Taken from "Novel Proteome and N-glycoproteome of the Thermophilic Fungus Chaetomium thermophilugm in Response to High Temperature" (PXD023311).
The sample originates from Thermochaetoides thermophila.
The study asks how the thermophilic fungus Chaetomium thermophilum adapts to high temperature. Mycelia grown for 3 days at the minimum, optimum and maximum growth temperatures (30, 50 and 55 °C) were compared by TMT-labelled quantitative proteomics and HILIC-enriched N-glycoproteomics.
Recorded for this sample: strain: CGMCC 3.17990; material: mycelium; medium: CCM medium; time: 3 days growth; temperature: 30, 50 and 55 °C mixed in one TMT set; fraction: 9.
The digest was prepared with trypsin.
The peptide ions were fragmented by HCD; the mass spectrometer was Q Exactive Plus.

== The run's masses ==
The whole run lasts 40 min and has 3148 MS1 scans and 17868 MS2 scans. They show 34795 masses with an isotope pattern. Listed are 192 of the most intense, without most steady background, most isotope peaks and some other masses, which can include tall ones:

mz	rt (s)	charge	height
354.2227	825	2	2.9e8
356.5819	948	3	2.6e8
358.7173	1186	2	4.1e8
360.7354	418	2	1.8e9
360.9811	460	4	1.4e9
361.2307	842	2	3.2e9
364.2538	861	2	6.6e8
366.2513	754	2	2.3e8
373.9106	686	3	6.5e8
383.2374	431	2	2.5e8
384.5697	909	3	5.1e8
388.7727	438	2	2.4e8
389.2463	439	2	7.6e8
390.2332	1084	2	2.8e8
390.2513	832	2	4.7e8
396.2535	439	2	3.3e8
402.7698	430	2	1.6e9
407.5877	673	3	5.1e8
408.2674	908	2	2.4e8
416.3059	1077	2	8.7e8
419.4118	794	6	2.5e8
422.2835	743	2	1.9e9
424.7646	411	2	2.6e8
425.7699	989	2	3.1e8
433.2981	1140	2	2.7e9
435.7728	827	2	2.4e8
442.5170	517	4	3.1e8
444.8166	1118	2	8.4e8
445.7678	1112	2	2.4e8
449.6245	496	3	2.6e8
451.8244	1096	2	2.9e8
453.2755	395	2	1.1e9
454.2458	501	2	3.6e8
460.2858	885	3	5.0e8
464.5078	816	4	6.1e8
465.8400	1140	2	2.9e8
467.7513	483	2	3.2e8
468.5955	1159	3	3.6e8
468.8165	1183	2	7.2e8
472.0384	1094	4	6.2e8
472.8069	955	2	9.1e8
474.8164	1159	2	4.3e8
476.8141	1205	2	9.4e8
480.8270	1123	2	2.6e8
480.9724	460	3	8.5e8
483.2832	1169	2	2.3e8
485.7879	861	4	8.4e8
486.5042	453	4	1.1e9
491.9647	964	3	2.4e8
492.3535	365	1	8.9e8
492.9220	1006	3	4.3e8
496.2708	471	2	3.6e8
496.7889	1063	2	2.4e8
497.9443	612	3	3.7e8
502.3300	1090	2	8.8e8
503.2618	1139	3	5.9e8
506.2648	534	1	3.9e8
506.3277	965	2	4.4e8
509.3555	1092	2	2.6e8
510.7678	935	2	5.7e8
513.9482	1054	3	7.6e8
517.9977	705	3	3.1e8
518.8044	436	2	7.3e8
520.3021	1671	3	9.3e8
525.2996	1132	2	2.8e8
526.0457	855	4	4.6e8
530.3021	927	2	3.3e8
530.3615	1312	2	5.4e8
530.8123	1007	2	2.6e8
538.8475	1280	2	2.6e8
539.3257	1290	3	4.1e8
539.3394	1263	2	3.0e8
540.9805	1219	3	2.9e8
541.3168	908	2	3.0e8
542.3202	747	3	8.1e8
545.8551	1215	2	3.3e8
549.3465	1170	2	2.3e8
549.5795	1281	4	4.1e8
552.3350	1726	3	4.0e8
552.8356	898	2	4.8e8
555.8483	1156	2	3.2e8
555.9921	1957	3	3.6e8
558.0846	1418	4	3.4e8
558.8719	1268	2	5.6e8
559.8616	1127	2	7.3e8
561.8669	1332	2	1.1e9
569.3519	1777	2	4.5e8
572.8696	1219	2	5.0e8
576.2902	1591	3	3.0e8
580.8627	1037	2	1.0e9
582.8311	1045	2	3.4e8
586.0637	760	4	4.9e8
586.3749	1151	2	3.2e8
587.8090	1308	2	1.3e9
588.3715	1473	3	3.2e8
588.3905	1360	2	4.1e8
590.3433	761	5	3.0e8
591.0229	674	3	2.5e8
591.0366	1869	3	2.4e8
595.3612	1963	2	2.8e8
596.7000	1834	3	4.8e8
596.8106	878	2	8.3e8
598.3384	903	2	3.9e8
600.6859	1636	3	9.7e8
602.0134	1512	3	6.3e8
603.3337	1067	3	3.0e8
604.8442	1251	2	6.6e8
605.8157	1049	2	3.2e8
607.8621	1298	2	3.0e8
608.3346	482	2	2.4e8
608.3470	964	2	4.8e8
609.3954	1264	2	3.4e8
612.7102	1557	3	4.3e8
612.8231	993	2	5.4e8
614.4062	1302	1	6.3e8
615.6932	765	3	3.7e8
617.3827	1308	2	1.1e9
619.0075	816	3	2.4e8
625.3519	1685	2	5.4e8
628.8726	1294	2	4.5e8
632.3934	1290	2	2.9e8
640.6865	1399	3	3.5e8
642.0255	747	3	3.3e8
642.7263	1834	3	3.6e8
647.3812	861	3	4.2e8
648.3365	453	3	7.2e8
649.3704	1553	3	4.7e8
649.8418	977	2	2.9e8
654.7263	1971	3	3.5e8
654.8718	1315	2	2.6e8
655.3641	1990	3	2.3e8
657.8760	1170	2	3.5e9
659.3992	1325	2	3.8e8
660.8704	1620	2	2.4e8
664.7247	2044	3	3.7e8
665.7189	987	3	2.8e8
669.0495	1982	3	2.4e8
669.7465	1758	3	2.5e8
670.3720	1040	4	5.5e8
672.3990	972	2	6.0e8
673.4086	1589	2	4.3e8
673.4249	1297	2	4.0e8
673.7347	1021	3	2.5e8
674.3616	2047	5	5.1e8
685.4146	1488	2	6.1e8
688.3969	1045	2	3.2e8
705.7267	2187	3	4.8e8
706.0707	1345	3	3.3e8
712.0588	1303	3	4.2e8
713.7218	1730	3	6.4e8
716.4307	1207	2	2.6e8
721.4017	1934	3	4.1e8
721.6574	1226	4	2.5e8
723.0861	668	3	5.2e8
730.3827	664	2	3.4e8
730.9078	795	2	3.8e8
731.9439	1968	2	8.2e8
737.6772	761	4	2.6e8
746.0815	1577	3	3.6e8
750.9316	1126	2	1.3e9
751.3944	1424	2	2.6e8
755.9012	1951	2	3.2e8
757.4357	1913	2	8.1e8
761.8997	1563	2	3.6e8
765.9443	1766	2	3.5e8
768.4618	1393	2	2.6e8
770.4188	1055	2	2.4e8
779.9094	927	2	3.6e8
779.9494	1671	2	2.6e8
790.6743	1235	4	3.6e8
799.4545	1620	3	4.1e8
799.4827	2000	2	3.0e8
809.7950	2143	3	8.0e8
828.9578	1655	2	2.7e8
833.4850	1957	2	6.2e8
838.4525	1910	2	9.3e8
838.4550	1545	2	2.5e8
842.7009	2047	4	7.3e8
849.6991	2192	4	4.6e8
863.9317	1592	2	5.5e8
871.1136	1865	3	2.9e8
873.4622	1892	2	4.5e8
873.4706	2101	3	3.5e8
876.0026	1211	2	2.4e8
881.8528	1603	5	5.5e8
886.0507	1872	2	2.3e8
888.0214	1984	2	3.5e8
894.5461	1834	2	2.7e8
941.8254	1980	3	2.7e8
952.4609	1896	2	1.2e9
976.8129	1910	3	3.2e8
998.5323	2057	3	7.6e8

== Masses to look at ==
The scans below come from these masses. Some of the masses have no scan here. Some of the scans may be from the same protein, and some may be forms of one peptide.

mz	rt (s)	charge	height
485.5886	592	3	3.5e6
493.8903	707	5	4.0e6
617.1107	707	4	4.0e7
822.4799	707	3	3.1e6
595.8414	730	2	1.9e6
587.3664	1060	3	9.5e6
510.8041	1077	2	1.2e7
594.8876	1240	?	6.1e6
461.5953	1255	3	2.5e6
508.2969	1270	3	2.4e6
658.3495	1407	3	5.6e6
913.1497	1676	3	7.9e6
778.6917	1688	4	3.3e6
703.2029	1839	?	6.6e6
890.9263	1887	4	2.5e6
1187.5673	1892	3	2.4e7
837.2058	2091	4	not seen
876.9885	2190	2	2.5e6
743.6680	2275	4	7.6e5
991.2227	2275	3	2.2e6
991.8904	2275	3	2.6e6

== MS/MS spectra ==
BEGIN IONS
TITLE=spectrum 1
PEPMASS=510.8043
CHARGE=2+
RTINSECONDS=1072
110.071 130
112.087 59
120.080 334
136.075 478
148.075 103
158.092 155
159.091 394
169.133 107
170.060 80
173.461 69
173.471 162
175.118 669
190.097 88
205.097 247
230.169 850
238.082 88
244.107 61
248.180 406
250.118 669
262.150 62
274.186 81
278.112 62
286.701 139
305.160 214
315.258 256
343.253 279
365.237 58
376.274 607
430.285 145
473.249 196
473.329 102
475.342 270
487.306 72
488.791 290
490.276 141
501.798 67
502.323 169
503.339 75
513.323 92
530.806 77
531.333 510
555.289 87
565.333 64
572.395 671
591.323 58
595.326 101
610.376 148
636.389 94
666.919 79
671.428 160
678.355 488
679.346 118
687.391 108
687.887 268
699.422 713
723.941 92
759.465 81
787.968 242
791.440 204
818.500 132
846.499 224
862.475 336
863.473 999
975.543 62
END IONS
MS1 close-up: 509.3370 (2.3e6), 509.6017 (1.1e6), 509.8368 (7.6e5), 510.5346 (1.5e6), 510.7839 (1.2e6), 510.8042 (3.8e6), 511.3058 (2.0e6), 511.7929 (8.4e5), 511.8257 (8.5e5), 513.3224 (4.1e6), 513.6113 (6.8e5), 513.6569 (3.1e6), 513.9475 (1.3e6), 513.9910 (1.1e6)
Candidate sequences: {"[+229.1629]-ISTPAFR": "98%"}
Peak annotations: {"230.169": "tag ion", "699.422": "b5+", "175.118": "y1+", "531.333": "b3+", "678.355": "y6+", "120.080": "imm. F", "343.253": "b1+", "315.258": "a1+", "305.160": "y2-NH3+", "473.249": "y4-NH3+", "671.428": "a5+", "158.092": "y1-NH3+", "610.376": "b4-H2O+", "430.285": "b2+", "490.276": "y4+", "513.323": "b3-H2O+", "503.339": "a3+", "501.798": "parent-H2O++", "112.087": "imm. R-NH3", "591.323": "y5+"}

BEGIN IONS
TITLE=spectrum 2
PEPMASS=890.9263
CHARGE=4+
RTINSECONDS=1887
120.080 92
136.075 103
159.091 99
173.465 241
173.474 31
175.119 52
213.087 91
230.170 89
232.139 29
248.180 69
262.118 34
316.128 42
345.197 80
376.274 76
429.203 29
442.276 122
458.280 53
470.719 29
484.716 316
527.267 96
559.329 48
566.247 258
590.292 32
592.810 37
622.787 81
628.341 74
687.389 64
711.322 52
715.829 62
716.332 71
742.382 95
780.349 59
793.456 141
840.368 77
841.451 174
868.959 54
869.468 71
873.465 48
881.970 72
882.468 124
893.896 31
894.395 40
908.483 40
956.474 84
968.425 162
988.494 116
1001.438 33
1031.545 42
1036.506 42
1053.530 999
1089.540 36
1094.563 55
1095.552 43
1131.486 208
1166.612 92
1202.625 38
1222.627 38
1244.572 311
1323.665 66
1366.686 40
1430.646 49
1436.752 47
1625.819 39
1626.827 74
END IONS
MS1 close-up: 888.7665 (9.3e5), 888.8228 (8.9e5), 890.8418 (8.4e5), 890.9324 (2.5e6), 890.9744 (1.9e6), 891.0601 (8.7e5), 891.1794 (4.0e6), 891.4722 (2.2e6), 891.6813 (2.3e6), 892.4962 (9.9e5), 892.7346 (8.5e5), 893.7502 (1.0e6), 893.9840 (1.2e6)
Candidate sequences: {"[+229.1629]-HNDDEQYIWESSAGGTFNIIPDVNGEPLGR as its M+1 isotope": "90%", "[+229.1629]-HNDDEQYIWESSAGGTFN[+0.9840]IIPDVNGEPLGR": "10%"}
The extra dalton could be deamidation or an isotope peak.
Peak annotations (best match): {"1053.530": "y10+", "484.716": "b6++", "1244.572": "b8+", "566.247": "b7++", "1131.486": "b7+", "841.451": "y8+", "968.425": "b6+", "442.276": "y4+", "136.075": "imm. Y", "159.091": "imm. W", "527.267": "y10++", "742.382": "y7+", "120.080": "imm. F", "1166.612": "y11+", "213.087": "internal PD", "230.170": "tag ion", "956.474": "y9+", "622.787": "b8++", "840.368": "b5+", "628.341": "y6+", "716.332": "b9++ iso1", "715.829": "b9++", "780.349": "b10++", "711.322": "b4+", "175.119": "y1+", "1430.646": "b9+", "1036.506": "y10-NH3+", "316.128": "internal WE", "894.395": "b13-H2O++ iso1", "262.118": "internal FN", "1001.438": "b16-H2O++", "893.896": "b13-H2O++", "232.139": "y2+"}

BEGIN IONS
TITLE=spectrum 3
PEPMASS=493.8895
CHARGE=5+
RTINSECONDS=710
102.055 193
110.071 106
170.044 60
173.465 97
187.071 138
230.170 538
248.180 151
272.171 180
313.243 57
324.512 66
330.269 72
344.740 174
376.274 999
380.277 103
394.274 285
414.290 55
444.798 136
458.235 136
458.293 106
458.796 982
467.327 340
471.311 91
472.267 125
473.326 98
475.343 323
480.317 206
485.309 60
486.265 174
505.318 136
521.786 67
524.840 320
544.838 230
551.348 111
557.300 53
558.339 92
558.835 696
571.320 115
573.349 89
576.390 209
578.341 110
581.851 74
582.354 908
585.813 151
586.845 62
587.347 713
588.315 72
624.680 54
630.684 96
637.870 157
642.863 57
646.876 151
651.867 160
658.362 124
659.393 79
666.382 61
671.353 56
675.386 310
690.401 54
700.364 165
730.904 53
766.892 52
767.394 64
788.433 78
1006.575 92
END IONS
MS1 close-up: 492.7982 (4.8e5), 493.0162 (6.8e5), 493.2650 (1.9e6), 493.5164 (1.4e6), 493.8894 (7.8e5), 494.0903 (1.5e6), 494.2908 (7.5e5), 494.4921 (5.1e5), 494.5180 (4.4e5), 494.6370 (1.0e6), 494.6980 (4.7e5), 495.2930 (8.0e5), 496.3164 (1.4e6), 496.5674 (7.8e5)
Candidate sequences: {"[+229.1629]-TK[+229.1629]VEAEGEN[+0.9840]DK[+229.1629]TVK[+229.1629]": "99%"}
Peak annotations: {"376.274": "y1+", "458.796": "b4++", "582.354": "y6++", "587.347": "b7++", "558.835": "b6++", "230.170": "tag ion", "467.327": "y4++", "475.343": "y2+", "524.840": "y5++", "675.386": "y8++", "394.274": "b3++", "576.390": "y3+", "102.055": "imm. E", "344.740": "b2++", "651.867": "b8++", "637.870": "y7-H2O++", "646.876": "y7++", "187.071": "internal EG", "578.341": "b7-H2O++", "630.684": "b11+++", "573.349": "y6-H2O++", "588.315": "internal N[+0.9840]DK[+229.1629]", "767.394": "b10++ iso1", "666.382": "y8-H2O++", "485.309": "b5-H2O++", "642.863": "b8-H2O++", "730.904": "y9-H2O++", "766.892": "b10++"}

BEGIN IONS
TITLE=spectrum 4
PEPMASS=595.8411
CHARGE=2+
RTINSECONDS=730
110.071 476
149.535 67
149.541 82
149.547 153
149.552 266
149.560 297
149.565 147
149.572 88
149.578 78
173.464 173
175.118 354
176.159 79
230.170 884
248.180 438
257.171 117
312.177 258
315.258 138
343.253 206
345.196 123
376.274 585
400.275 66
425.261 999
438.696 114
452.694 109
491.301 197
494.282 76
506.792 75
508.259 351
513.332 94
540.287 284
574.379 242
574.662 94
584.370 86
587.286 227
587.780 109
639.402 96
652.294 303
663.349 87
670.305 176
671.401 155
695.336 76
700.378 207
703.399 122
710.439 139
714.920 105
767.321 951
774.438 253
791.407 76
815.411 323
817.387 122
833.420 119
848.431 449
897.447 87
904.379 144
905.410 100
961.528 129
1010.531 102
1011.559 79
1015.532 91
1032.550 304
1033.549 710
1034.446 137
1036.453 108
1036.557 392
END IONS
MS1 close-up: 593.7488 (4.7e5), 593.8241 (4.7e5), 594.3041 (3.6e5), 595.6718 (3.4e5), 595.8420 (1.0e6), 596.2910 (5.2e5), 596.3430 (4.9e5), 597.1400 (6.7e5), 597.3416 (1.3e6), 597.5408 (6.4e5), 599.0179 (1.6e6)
Candidate sequences: {"[+229.1629]-IGGAGDDK[+229.1629]": "95%"}
Peak annotations: {"230.170": "tag ion", "376.274": "y1+", "848.431": "y7+", "815.411": "b7+", "700.378": "b6+", "343.253": "b1+", "491.301": "y2+", "315.258": "a1+", "663.349": "y4+", "791.407": "y6+", "400.275": "b2+"}

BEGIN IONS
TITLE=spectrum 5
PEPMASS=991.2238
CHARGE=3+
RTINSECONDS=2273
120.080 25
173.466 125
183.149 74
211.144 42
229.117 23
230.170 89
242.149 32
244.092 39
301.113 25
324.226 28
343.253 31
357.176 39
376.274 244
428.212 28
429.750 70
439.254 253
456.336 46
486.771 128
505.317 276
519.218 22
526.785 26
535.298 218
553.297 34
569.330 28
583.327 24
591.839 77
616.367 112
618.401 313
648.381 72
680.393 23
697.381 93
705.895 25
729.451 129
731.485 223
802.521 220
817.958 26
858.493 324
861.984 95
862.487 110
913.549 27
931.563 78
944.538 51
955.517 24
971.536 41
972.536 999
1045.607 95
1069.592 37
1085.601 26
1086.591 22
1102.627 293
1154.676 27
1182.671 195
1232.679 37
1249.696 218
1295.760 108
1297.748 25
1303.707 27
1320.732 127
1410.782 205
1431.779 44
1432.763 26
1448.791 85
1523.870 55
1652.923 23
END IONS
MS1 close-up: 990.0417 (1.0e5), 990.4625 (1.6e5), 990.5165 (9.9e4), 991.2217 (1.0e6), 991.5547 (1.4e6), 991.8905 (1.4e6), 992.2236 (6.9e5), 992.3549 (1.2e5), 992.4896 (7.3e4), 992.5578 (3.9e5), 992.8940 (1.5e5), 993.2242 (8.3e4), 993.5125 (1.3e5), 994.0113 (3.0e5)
Candidate sequences: {"[+229.1629]-LLC[+57.0215]LENPLLDIQAFGNEALLEK[+229.1629]": "99%"}
Peak annotations: {"972.536": "b6+", "858.493": "b5+", "618.401": "y3+", "1102.627": "y8+", "505.317": "y2+", "439.254": "internal PLLD", "376.274": "y1+", "731.485": "y4+", "802.521": "y5+", "1249.696": "y9+", "1410.782": "b10+", "1182.671": "b8+", "729.451": "b4+", "1320.732": "y10+", "616.367": "b3+", "1295.760": "b9+", "1045.607": "y7+", "230.170": "tag ion", "1448.791": "y11+", "931.563": "y6+", "183.149": "internal PL-CO", "1523.870": "b11+", "944.538": "a6+", "456.336": "b2+", "211.144": "internal PL", "357.176": "internal LEN", "244.092": "internal EN", "1069.592": "b7+", "1232.679": "y9-NH3+", "242.149": "internal IQ", "343.253": "b1+", "428.212": "internal DIQA", "324.226": "internal PLL", "1303.707": "y10-NH3+", "913.549": "y6-H2O+", "1154.676": "a8+", "1085.601": "y8-NH3+", "120.080": "imm. F", "301.113": "internal GNE", "955.517": "b6-NH3+", "680.393": "internal PLLDIQ", "229.117": "internal LD"}

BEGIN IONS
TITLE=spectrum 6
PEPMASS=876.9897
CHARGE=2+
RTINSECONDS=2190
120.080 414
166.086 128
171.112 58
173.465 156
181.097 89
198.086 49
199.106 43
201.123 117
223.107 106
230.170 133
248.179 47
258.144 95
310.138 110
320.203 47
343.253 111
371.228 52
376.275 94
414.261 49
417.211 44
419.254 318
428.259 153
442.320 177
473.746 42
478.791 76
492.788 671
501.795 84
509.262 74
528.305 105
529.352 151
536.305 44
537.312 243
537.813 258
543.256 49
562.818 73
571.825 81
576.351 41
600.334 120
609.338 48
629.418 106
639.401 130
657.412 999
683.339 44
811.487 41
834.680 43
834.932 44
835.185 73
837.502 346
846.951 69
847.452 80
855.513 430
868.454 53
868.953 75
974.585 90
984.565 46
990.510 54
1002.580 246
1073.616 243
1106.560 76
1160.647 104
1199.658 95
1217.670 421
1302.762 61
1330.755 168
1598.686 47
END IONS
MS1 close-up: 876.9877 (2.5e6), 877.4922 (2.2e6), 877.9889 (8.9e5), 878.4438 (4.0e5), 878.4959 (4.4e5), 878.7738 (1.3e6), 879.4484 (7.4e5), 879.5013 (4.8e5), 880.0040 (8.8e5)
Candidate sequences: {"[+229.1629]-LVSQPTFASGLLSGF": "99%"}
Peak annotations: {"657.412": "b4+", "855.513": "b6+", "1217.670": "b10+", "120.080": "imm. F", "837.502": "b6-H2O+", "1002.580": "b7+", "1073.616": "b8+", "442.320": "b2+", "1330.755": "b11+", "529.352": "b3+", "230.170": "tag ion", "639.401": "b4-H2O+", "166.086": "y1+", "201.123": "internal LS", "343.253": "b1+", "310.138": "y3+", "629.418": "a4+", "223.107": "y2+", "1160.647": "b9+", "1199.658": "b10-H2O+", "258.144": "internal SGL", "974.585": "a7+", "181.097": "internal PT-H2O", "1302.762": "a11+", "171.112": "internal GL", "371.228": "internal SGLL", "984.565": "b7-H2O+", "536.305": "y5+", "417.211": "internal PTFA", "199.106": "internal PT"}

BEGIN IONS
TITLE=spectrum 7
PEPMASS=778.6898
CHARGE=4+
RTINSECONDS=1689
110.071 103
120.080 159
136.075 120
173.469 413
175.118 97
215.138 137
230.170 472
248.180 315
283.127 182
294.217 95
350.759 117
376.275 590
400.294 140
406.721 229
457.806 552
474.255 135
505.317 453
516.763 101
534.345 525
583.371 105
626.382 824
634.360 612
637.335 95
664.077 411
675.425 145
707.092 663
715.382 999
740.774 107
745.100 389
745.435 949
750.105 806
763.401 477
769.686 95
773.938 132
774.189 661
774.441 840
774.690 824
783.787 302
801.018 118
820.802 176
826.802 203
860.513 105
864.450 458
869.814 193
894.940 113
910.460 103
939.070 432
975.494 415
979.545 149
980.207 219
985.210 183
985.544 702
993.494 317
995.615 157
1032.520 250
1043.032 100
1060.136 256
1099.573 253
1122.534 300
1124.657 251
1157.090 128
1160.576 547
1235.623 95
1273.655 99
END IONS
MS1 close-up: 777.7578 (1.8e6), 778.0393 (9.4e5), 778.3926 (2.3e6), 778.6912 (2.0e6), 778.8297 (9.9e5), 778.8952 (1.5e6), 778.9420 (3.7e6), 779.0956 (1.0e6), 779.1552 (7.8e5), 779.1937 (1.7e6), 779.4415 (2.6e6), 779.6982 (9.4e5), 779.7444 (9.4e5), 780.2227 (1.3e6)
Candidate sequences: {"[+229.1629]-K[+229.1629]LVDITK[+229.1629]DFEIEETEEEK[+229.1629]": "99%"}
Peak annotations: {"774.441": "parent-NH3++++", "774.690": "parent-NH3++++ iso1", "626.382": "b10+++", "750.105": "b13+++", "707.092": "b12+++", "774.189": "parent-H2O++++", "634.360": "y3+", "376.275": "y1+", "457.806": "b4++", "534.345": "b8+++", "763.401": "y4+", "230.170": "tag ion", "864.450": "y5+", "505.317": "y2+", "939.070": "b10++", "664.077": "b11+++", "993.494": "y6+", "783.787": "b14+++", "1122.534": "y7+", "1060.136": "b12++", "1099.573": "y14++", "1124.657": "b13++", "826.802": "b15+++", "869.814": "b16+++", "120.080": "imm. F", "995.615": "b11++", "400.294": "b3++", "215.138": "internal IT", "1157.090": "y15++", "801.018": "b8++", "350.759": "b2++", "583.371": "b9+++", "1043.032": "y13++", "1235.623": "y8+", "294.217": "b1++"}

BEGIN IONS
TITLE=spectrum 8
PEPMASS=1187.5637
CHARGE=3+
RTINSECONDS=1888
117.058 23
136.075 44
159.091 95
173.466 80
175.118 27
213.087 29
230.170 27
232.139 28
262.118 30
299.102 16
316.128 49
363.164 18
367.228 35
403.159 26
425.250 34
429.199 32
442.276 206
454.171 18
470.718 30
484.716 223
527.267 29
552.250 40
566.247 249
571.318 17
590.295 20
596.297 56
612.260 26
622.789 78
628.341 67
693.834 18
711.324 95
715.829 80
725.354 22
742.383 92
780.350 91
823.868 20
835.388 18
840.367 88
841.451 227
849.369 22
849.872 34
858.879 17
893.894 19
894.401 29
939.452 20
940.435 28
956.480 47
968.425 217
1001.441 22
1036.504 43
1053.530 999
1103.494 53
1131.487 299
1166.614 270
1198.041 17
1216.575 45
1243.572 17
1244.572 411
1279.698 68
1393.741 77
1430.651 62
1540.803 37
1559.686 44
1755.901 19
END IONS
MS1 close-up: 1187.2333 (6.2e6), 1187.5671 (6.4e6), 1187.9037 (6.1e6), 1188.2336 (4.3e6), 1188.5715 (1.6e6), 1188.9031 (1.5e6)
Candidate sequences: {"[+229.1629]-HNDDEQYIWESSAGGTFNIIPDVNGEPLGR as its M+1 isotope": "99%"}
Peak annotations: {"1053.530": "y10+", "1244.572": "b8+", "1131.487": "b7+", "1166.614": "y11+", "566.247": "b7++", "841.451": "y8+", "484.716": "b6++", "968.425": "b6+", "442.276": "y4+", "159.091": "imm. W", "711.324": "b4+", "742.383": "y7+", "780.350": "b10++", "840.367": "b5+", "715.829": "b9++", "622.789": "b8++", "1393.741": "y13+", "1279.698": "y12+", "628.341": "y6+", "1430.651": "b9+", "596.297": "b3+", "1103.494": "a7+", "316.128": "internal WE", "956.480": "y9+", "1216.575": "a8+", "136.075": "imm. Y", "1559.686": "b10+", "1036.504": "y10-NH3+", "1540.803": "y14+", "367.228": "b1+", "425.250": "y4-NH3+", "262.118": "internal FN", "894.401": "b13-H2O++ iso1", "527.267": "y10++", "213.087": "internal PD", "232.139": "y2+", "940.435": "a6+", "230.170": "tag ion", "175.118": "y1+", "403.159": "internal WES", "612.260": "internal PDVNGE", "725.354": "y7-NH3+", "1001.441": "b16-H2O++", "823.868": "b11++", "939.452": "y9-NH3+", "1755.901": "y17+", "893.894": "b13-H2O++", "363.164": "internal TFN", "571.318": "y5+"}

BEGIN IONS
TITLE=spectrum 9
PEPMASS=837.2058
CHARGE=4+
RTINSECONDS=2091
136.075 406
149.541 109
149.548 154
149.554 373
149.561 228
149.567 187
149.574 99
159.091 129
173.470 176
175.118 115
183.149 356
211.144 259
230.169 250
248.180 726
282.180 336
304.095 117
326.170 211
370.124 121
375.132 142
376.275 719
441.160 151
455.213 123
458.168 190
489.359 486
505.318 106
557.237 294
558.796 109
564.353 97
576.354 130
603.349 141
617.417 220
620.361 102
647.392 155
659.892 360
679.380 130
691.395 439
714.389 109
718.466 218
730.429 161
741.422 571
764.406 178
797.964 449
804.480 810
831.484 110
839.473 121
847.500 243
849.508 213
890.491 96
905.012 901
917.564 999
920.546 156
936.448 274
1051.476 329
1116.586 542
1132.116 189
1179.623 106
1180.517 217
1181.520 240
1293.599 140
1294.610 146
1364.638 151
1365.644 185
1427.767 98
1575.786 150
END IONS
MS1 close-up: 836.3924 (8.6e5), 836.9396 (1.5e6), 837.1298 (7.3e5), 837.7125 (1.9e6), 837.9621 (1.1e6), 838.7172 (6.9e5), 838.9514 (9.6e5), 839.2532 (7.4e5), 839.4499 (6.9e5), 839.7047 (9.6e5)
Candidate sequences: {"[+229.1629]-EK[+229.1629]NFEVLYLVDPIDEYAMTQLK[+229.1629]": "90%"}
Peak annotations: {"905.012": "b11++", "376.275": "y1+", "741.422": "b8++", "489.359": "y2+", "797.964": "b9++", "136.075": "imm. Y", "659.892": "b7++", "230.169": "tag ion", "847.500": "b10++", "617.417": "y3+", "718.466": "y4+", "849.508": "y5+", "326.170": "internal DPI", "1132.116": "b15++", "920.546": "y6+", "603.349": "b6++", "455.213": "internal PIDE"}

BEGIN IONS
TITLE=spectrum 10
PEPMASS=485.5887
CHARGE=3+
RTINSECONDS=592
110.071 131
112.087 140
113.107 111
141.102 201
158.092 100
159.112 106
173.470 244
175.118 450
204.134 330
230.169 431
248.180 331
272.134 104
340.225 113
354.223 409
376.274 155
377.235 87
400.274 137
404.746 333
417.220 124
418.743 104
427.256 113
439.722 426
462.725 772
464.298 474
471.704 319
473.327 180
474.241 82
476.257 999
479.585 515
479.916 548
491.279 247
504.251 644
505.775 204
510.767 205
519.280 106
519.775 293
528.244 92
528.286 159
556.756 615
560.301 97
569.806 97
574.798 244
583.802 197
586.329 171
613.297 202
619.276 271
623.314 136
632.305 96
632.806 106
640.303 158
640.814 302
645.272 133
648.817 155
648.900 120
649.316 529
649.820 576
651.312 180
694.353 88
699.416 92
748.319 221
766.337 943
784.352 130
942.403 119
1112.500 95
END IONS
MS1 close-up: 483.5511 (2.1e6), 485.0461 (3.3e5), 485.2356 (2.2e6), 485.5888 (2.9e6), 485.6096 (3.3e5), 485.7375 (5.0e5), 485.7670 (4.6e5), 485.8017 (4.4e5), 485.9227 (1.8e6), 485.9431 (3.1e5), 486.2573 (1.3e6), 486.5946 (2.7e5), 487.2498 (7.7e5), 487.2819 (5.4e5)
Candidate sequences: {"[+229.1629]-LGIH[+57.0215]EDSQNR": "90%"}
Peak annotations: {"476.257": "b6++", "504.251": "y4+", "556.756": "y9++", "479.916": "parent-NH3+++", "479.585": "parent-H2O+++", "175.118": "y1+", "230.169": "tag ion", "354.223": "b4++", "471.704": "y7++", "519.775": "b7++", "619.276": "y5+", "574.798": "b8-H2O++", "748.319": "y6+", "510.767": "b7-H2O++", "583.802": "b8++", "112.087": "imm. R-NH3", "400.274": "b2+", "110.071": "imm. H", "417.220": "y3+", "942.403": "y7+", "632.806": "b9-NH3++ iso1", "272.134": "y2-NH3+", "418.743": "b5++", "158.092": "y1-NH3+", "632.305": "b9-NH3++", "1112.500": "y9+", "528.244": "y8++"}

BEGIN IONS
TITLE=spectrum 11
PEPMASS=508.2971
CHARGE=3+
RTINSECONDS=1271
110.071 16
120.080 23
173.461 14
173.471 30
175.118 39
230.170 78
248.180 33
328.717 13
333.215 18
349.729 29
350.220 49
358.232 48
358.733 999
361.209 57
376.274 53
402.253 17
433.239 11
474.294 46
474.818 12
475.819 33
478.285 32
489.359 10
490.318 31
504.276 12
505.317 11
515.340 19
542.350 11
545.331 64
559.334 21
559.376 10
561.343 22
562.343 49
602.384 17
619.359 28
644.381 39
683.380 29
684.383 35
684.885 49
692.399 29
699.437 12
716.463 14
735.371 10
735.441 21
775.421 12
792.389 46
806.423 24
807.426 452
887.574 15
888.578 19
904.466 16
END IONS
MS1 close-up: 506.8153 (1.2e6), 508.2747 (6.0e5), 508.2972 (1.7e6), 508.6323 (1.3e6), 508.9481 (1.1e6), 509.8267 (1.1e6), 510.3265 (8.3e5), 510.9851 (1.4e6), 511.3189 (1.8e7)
Candidate sequences: {"[+229.1629]-MLAFDPSK[+229.1629]R": "99%"}
Peak annotations: {"358.733": "y4++", "807.426": "b5+", "230.170": "tag ion", "545.331": "b3+", "361.209": "b1+", "350.220": "y4-NH3++", "474.294": "b2+", "175.118": "y1+", "692.399": "b4+", "349.729": "y4-H2O++", "120.080": "imm. F", "333.215": "a1+", "602.384": "y3-NH3+", "716.463": "y4+", "699.437": "y4-NH3+", "542.350": "internal PSK[+229.1629]"}

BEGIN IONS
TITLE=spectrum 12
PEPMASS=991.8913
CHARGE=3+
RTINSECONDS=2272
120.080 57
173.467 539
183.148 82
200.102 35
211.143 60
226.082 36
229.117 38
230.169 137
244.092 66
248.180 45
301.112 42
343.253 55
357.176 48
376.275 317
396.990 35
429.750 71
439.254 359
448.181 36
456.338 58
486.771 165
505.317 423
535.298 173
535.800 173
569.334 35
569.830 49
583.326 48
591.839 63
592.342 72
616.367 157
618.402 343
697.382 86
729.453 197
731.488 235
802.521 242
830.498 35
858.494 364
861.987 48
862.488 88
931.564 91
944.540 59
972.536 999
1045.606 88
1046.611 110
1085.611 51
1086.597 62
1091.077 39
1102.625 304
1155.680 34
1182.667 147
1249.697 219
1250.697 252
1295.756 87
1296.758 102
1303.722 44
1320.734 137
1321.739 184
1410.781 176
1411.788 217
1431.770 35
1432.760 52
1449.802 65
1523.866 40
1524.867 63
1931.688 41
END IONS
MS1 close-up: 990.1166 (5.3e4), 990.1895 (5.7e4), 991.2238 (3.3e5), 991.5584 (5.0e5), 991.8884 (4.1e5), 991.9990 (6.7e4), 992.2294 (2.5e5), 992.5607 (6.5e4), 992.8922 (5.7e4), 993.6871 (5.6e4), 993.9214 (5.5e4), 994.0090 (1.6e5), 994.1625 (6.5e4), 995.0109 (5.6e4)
Candidate sequences: {"[+229.1629]-LLC[+57.0215]LENPLLDIQAFGNEALLEK[+229.1629] as its M+2 isotope": "99%"}
Peak annotations: {"972.536": "b6+", "505.317": "y2+", "858.494": "b5+", "439.254": "internal PLLD", "618.402": "y3+", "376.275": "y1+", "1102.625": "y8+", "1250.697": "y9+ iso1", "802.521": "y5+", "731.488": "y4+", "1249.697": "y9+", "1411.788": "b10+ iso1", "729.453": "b4+", "1321.739": "y10+ iso1", "1410.781": "b10+", "616.367": "b3+", "1182.667": "b8+", "230.169": "tag ion", "1320.734": "y10+", "1046.611": "y7+ iso1", "1296.758": "b9+ iso1", "931.564": "y6+", "1045.606": "y7+", "1295.756": "b9+", "183.148": "internal PL-CO", "244.092": "internal EN", "1524.867": "b11+ iso1", "211.143": "internal PL", "944.540": "a6+", "456.338": "b2+", "120.080": "imm. F", "343.253": "b1+", "357.176": "internal LEN", "301.112": "internal GNE", "1523.866": "b11+", "229.117": "internal LD", "448.181": "internal FGNE", "226.082": "internal EN-H2O", "830.498": "a5+", "200.102": "internal QA", "1431.770": "y11-NH3+"}

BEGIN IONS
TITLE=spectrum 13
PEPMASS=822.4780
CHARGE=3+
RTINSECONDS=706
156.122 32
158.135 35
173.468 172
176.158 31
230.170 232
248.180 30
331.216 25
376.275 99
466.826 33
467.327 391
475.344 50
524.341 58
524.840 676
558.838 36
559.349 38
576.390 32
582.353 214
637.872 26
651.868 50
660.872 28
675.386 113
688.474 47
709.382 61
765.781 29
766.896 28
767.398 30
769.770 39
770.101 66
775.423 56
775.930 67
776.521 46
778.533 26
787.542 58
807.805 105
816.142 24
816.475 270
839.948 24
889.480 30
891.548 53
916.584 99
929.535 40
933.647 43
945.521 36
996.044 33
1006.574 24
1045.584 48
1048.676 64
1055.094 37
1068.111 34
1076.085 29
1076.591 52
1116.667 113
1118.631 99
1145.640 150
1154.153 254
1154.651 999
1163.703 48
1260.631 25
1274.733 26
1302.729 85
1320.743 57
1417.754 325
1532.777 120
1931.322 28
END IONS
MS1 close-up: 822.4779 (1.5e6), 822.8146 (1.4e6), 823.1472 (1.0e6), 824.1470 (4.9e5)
The same neutral mass as scan 3, at another charge and at about the same time. The peaks in common include scan 3's b10++, y1+, y2+, y3+, y4++, y5++, y6++ and y8++.
Candidate sequences: {"[+229.1629]-TK[+229.1629]VEAEGEN[+0.9840]DK[+229.1629]TVK[+229.1629]": "99%"}
Peak annotations: {"524.840": "y5++", "467.327": "y4++", "1417.754": "b9+", "816.475": "parent-H2O+++", "230.170": "tag ion", "582.353": "y6++", "1532.777": "b10+", "675.386": "y8++", "1116.667": "b6+", "916.584": "b4+", "376.275": "y1+", "1302.729": "b8+", "775.930": "y10++ iso1", "1048.676": "y5+", "709.382": "b9++", "787.542": "b3+", "775.423": "y10++", "475.344": "y2+", "651.868": "b8++", "1163.703": "y6+", "1045.584": "b13++", "688.474": "b2+", "933.647": "y4+", "945.521": "b11++", "558.838": "b6++", "1068.111": "y13++", "996.044": "b12++", "576.390": "y3+", "767.398": "b10++ iso1", "889.480": "y12++", "766.896": "b10++", "1274.733": "y7-H2O+", "637.872": "y7-H2O++", "331.216": "b1+", "839.948": "y11++"}

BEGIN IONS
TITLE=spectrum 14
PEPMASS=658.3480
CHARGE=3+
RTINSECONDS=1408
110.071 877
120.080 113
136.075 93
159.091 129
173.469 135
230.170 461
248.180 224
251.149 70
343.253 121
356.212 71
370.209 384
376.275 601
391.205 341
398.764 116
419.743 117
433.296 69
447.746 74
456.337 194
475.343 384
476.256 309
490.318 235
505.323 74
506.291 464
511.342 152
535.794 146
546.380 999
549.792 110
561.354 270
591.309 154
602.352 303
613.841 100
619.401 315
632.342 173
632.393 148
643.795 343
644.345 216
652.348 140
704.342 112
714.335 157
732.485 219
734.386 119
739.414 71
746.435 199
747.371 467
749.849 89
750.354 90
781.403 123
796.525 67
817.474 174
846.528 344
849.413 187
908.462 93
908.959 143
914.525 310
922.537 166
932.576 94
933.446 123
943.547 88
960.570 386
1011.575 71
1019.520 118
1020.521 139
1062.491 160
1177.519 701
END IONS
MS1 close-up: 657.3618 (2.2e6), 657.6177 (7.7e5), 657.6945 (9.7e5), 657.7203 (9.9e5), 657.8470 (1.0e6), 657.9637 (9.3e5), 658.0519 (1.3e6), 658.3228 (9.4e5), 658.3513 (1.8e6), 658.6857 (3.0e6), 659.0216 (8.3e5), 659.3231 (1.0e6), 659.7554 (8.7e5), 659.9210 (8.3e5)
Candidate sequences: {"[+229.1629]-SLSN[+0.9840]DWEDHLAVK[+229.1629]": "95%"}
Peak annotations: {"546.380": "y3+", "110.071": "imm. H", "1177.519": "b8+", "376.275": "y1+", "747.371": "b5+", "230.170": "tag ion", "475.343": "y2+", "632.342": "b4+", "1062.491": "b7+", "714.335": "b10++", "652.348": "parent-H2O+++", "159.091": "imm. W", "933.446": "b6+", "398.764": "y5++", "613.841": "y8++", "750.354": "b11++ iso1", "749.849": "b11++", "796.525": "y5+"}

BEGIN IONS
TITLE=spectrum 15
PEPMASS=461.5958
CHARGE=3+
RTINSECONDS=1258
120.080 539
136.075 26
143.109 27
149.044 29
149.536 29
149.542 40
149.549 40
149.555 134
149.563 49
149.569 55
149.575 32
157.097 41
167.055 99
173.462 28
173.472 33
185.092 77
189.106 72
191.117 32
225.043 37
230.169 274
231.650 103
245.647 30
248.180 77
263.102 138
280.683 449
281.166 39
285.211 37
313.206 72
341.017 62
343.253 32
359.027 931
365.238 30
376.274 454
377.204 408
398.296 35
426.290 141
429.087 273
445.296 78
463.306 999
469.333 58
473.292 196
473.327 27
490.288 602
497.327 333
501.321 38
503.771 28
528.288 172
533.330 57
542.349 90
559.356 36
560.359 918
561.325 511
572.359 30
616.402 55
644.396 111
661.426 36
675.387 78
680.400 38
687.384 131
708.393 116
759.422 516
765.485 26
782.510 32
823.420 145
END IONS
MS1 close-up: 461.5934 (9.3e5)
Candidate sequences: {"[+229.1629]-M[+15.9949]LAFDPSK[+229.1629]": "99%"}
Peak annotations: {"463.306": "y2+", "560.359": "y3+", "490.288": "b2+", "120.080": "imm. F", "759.422": "b5-CH4SO+", "561.325": "b3+", "376.274": "y1+", "280.683": "y3++", "377.204": "b1+", "497.327": "b3-CH4SO+", "230.169": "tag ion", "823.420": "b5+", "426.290": "b2-CH4SO+", "263.102": "internal FD", "708.393": "b4+", "644.396": "b4-CH4SO+", "542.349": "y3-H2O+", "675.387": "y4+", "445.296": "y2-H2O+", "185.092": "internal PS", "533.330": "a3+", "157.097": "internal PS-CO", "680.400": "a4+"}

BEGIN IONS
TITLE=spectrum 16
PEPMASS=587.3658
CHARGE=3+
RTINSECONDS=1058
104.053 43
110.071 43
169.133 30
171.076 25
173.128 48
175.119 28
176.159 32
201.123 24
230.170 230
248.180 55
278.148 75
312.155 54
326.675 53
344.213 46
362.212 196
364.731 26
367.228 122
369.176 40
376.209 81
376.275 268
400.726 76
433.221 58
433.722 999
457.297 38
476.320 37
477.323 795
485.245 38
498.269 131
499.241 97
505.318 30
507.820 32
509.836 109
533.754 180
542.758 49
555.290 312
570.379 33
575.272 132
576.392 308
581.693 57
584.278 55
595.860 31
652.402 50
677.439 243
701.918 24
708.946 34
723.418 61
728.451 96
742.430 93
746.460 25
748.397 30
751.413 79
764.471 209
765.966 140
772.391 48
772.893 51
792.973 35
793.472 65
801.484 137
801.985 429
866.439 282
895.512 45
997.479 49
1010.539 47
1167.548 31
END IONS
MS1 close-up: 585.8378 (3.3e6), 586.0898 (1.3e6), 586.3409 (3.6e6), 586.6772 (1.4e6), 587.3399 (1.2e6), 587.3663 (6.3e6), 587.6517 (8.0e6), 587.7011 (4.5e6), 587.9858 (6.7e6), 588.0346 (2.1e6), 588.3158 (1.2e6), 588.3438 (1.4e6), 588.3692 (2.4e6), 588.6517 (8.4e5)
Candidate sequences: unassigned

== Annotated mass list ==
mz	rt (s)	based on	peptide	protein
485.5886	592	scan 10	[+229.1629]-LGIH[+57.0215]EDSQNR	Heat shock protein hsp90-like protein (G0SH15)
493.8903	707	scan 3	[+229.1629]-TK[+229.1629]VEAEGEN[+0.9840]DK[+229.1629]TVK[+229.1629]	Heat shock protein hsp90-like protein (G0SH15)
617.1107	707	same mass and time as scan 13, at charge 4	[+229.1629]-TK[+229.1629]VEAEGEN[+0.9840]DK[+229.1629]TVK[+229.1629]	Heat shock protein hsp90-like protein (G0SH15)
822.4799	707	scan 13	[+229.1629]-TK[+229.1629]VEAEGEN[+0.9840]DK[+229.1629]TVK[+229.1629]	Heat shock protein hsp90-like protein (G0SH15)
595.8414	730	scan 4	[+229.1629]-IGGAGDDK[+229.1629]	Adenosine kinase (G0S4P9)
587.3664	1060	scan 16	unknown	-
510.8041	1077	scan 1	[+229.1629]-ISTPAFR	Peptidase M20 dimerisation domain-containing protein (G0S4V5)
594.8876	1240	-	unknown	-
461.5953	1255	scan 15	[+229.1629]-M[+15.9949]LAFDPSK[+229.1629]	Mitogen-activated protein kinase (G0SEI6)
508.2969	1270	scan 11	[+229.1629]-MLAFDPSK[+229.1629]R	Mitogen-activated protein kinase (G0SEI6)
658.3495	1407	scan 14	[+229.1629]-SLSN[+0.9840]DWEDHLAVK[+229.1629]	Heat shock protein hsp90-like protein (G0SH15)
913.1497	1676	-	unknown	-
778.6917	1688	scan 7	[+229.1629]-K[+229.1629]LVDITK[+229.1629]DFEIEETEEEK[+229.1629]	Heat shock protein hsp90-like protein (G0SH15)
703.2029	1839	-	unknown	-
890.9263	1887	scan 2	[+229.1629]-HNDDEQYIWESSAGGTFNIIPDVNGEPLGR as its M+1 isotope	Heat shock protein hsp90-like protein (G0SH15)
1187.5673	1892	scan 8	[+229.1629]-HNDDEQYIWESSAGGTFNIIPDVNGEPLGR as its M+1 isotope	Heat shock protein hsp90-like protein (G0SH15)
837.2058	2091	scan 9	[+229.1629]-EK[+229.1629]NFEVLYLVDPIDEYAMTQLK[+229.1629]	Heat shock protein hsp90-like protein (G0SH15)
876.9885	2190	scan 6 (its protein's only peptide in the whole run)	[+229.1629]-LVSQPTFASGLLSGF	Putative mitochondrial phosphate carrier protein (G0RY88) (rests on one peptide)
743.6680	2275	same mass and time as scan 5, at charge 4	[+229.1629]-LLC[+57.0215]LENPLLDIQAFGNEALLEK[+229.1629]	Adenosine kinase (G0S4P9)
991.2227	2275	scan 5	[+229.1629]-LLC[+57.0215]LENPLLDIQAFGNEALLEK[+229.1629]	Adenosine kinase (G0S4P9)
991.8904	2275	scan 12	[+229.1629]-LLC[+57.0215]LENPLLDIQAFGNEALLEK[+229.1629] as its M+2 isotope	Adenosine kinase (G0S4P9)

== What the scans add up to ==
- Scans 2, 3, 7, 8, 9, 10, 13 and 14: 6 peptides of Heat shock protein hsp90-like protein (CTHT_0068330, G0SH15, Chaetomium thermophilum). These scans cover residues 141-170, 296-308, 428-437, 494-515, 521-538 and 628-641 of its 709 residues.
- Scans 4, 5 and 12: 2 peptides of Adenosine kinase (CTHT_0023100, G0S4P9, Chaetomium thermophilum). These scans cover residues 9-30 and 85-92 of its 348 residues.
- Scans 11 and 15: 2 peptides of Mitogen-activated protein kinase (CTHT_0063880, G0SEI6, Chaetomium thermophilum). These scans cover residues 294-302 of its 411 residues.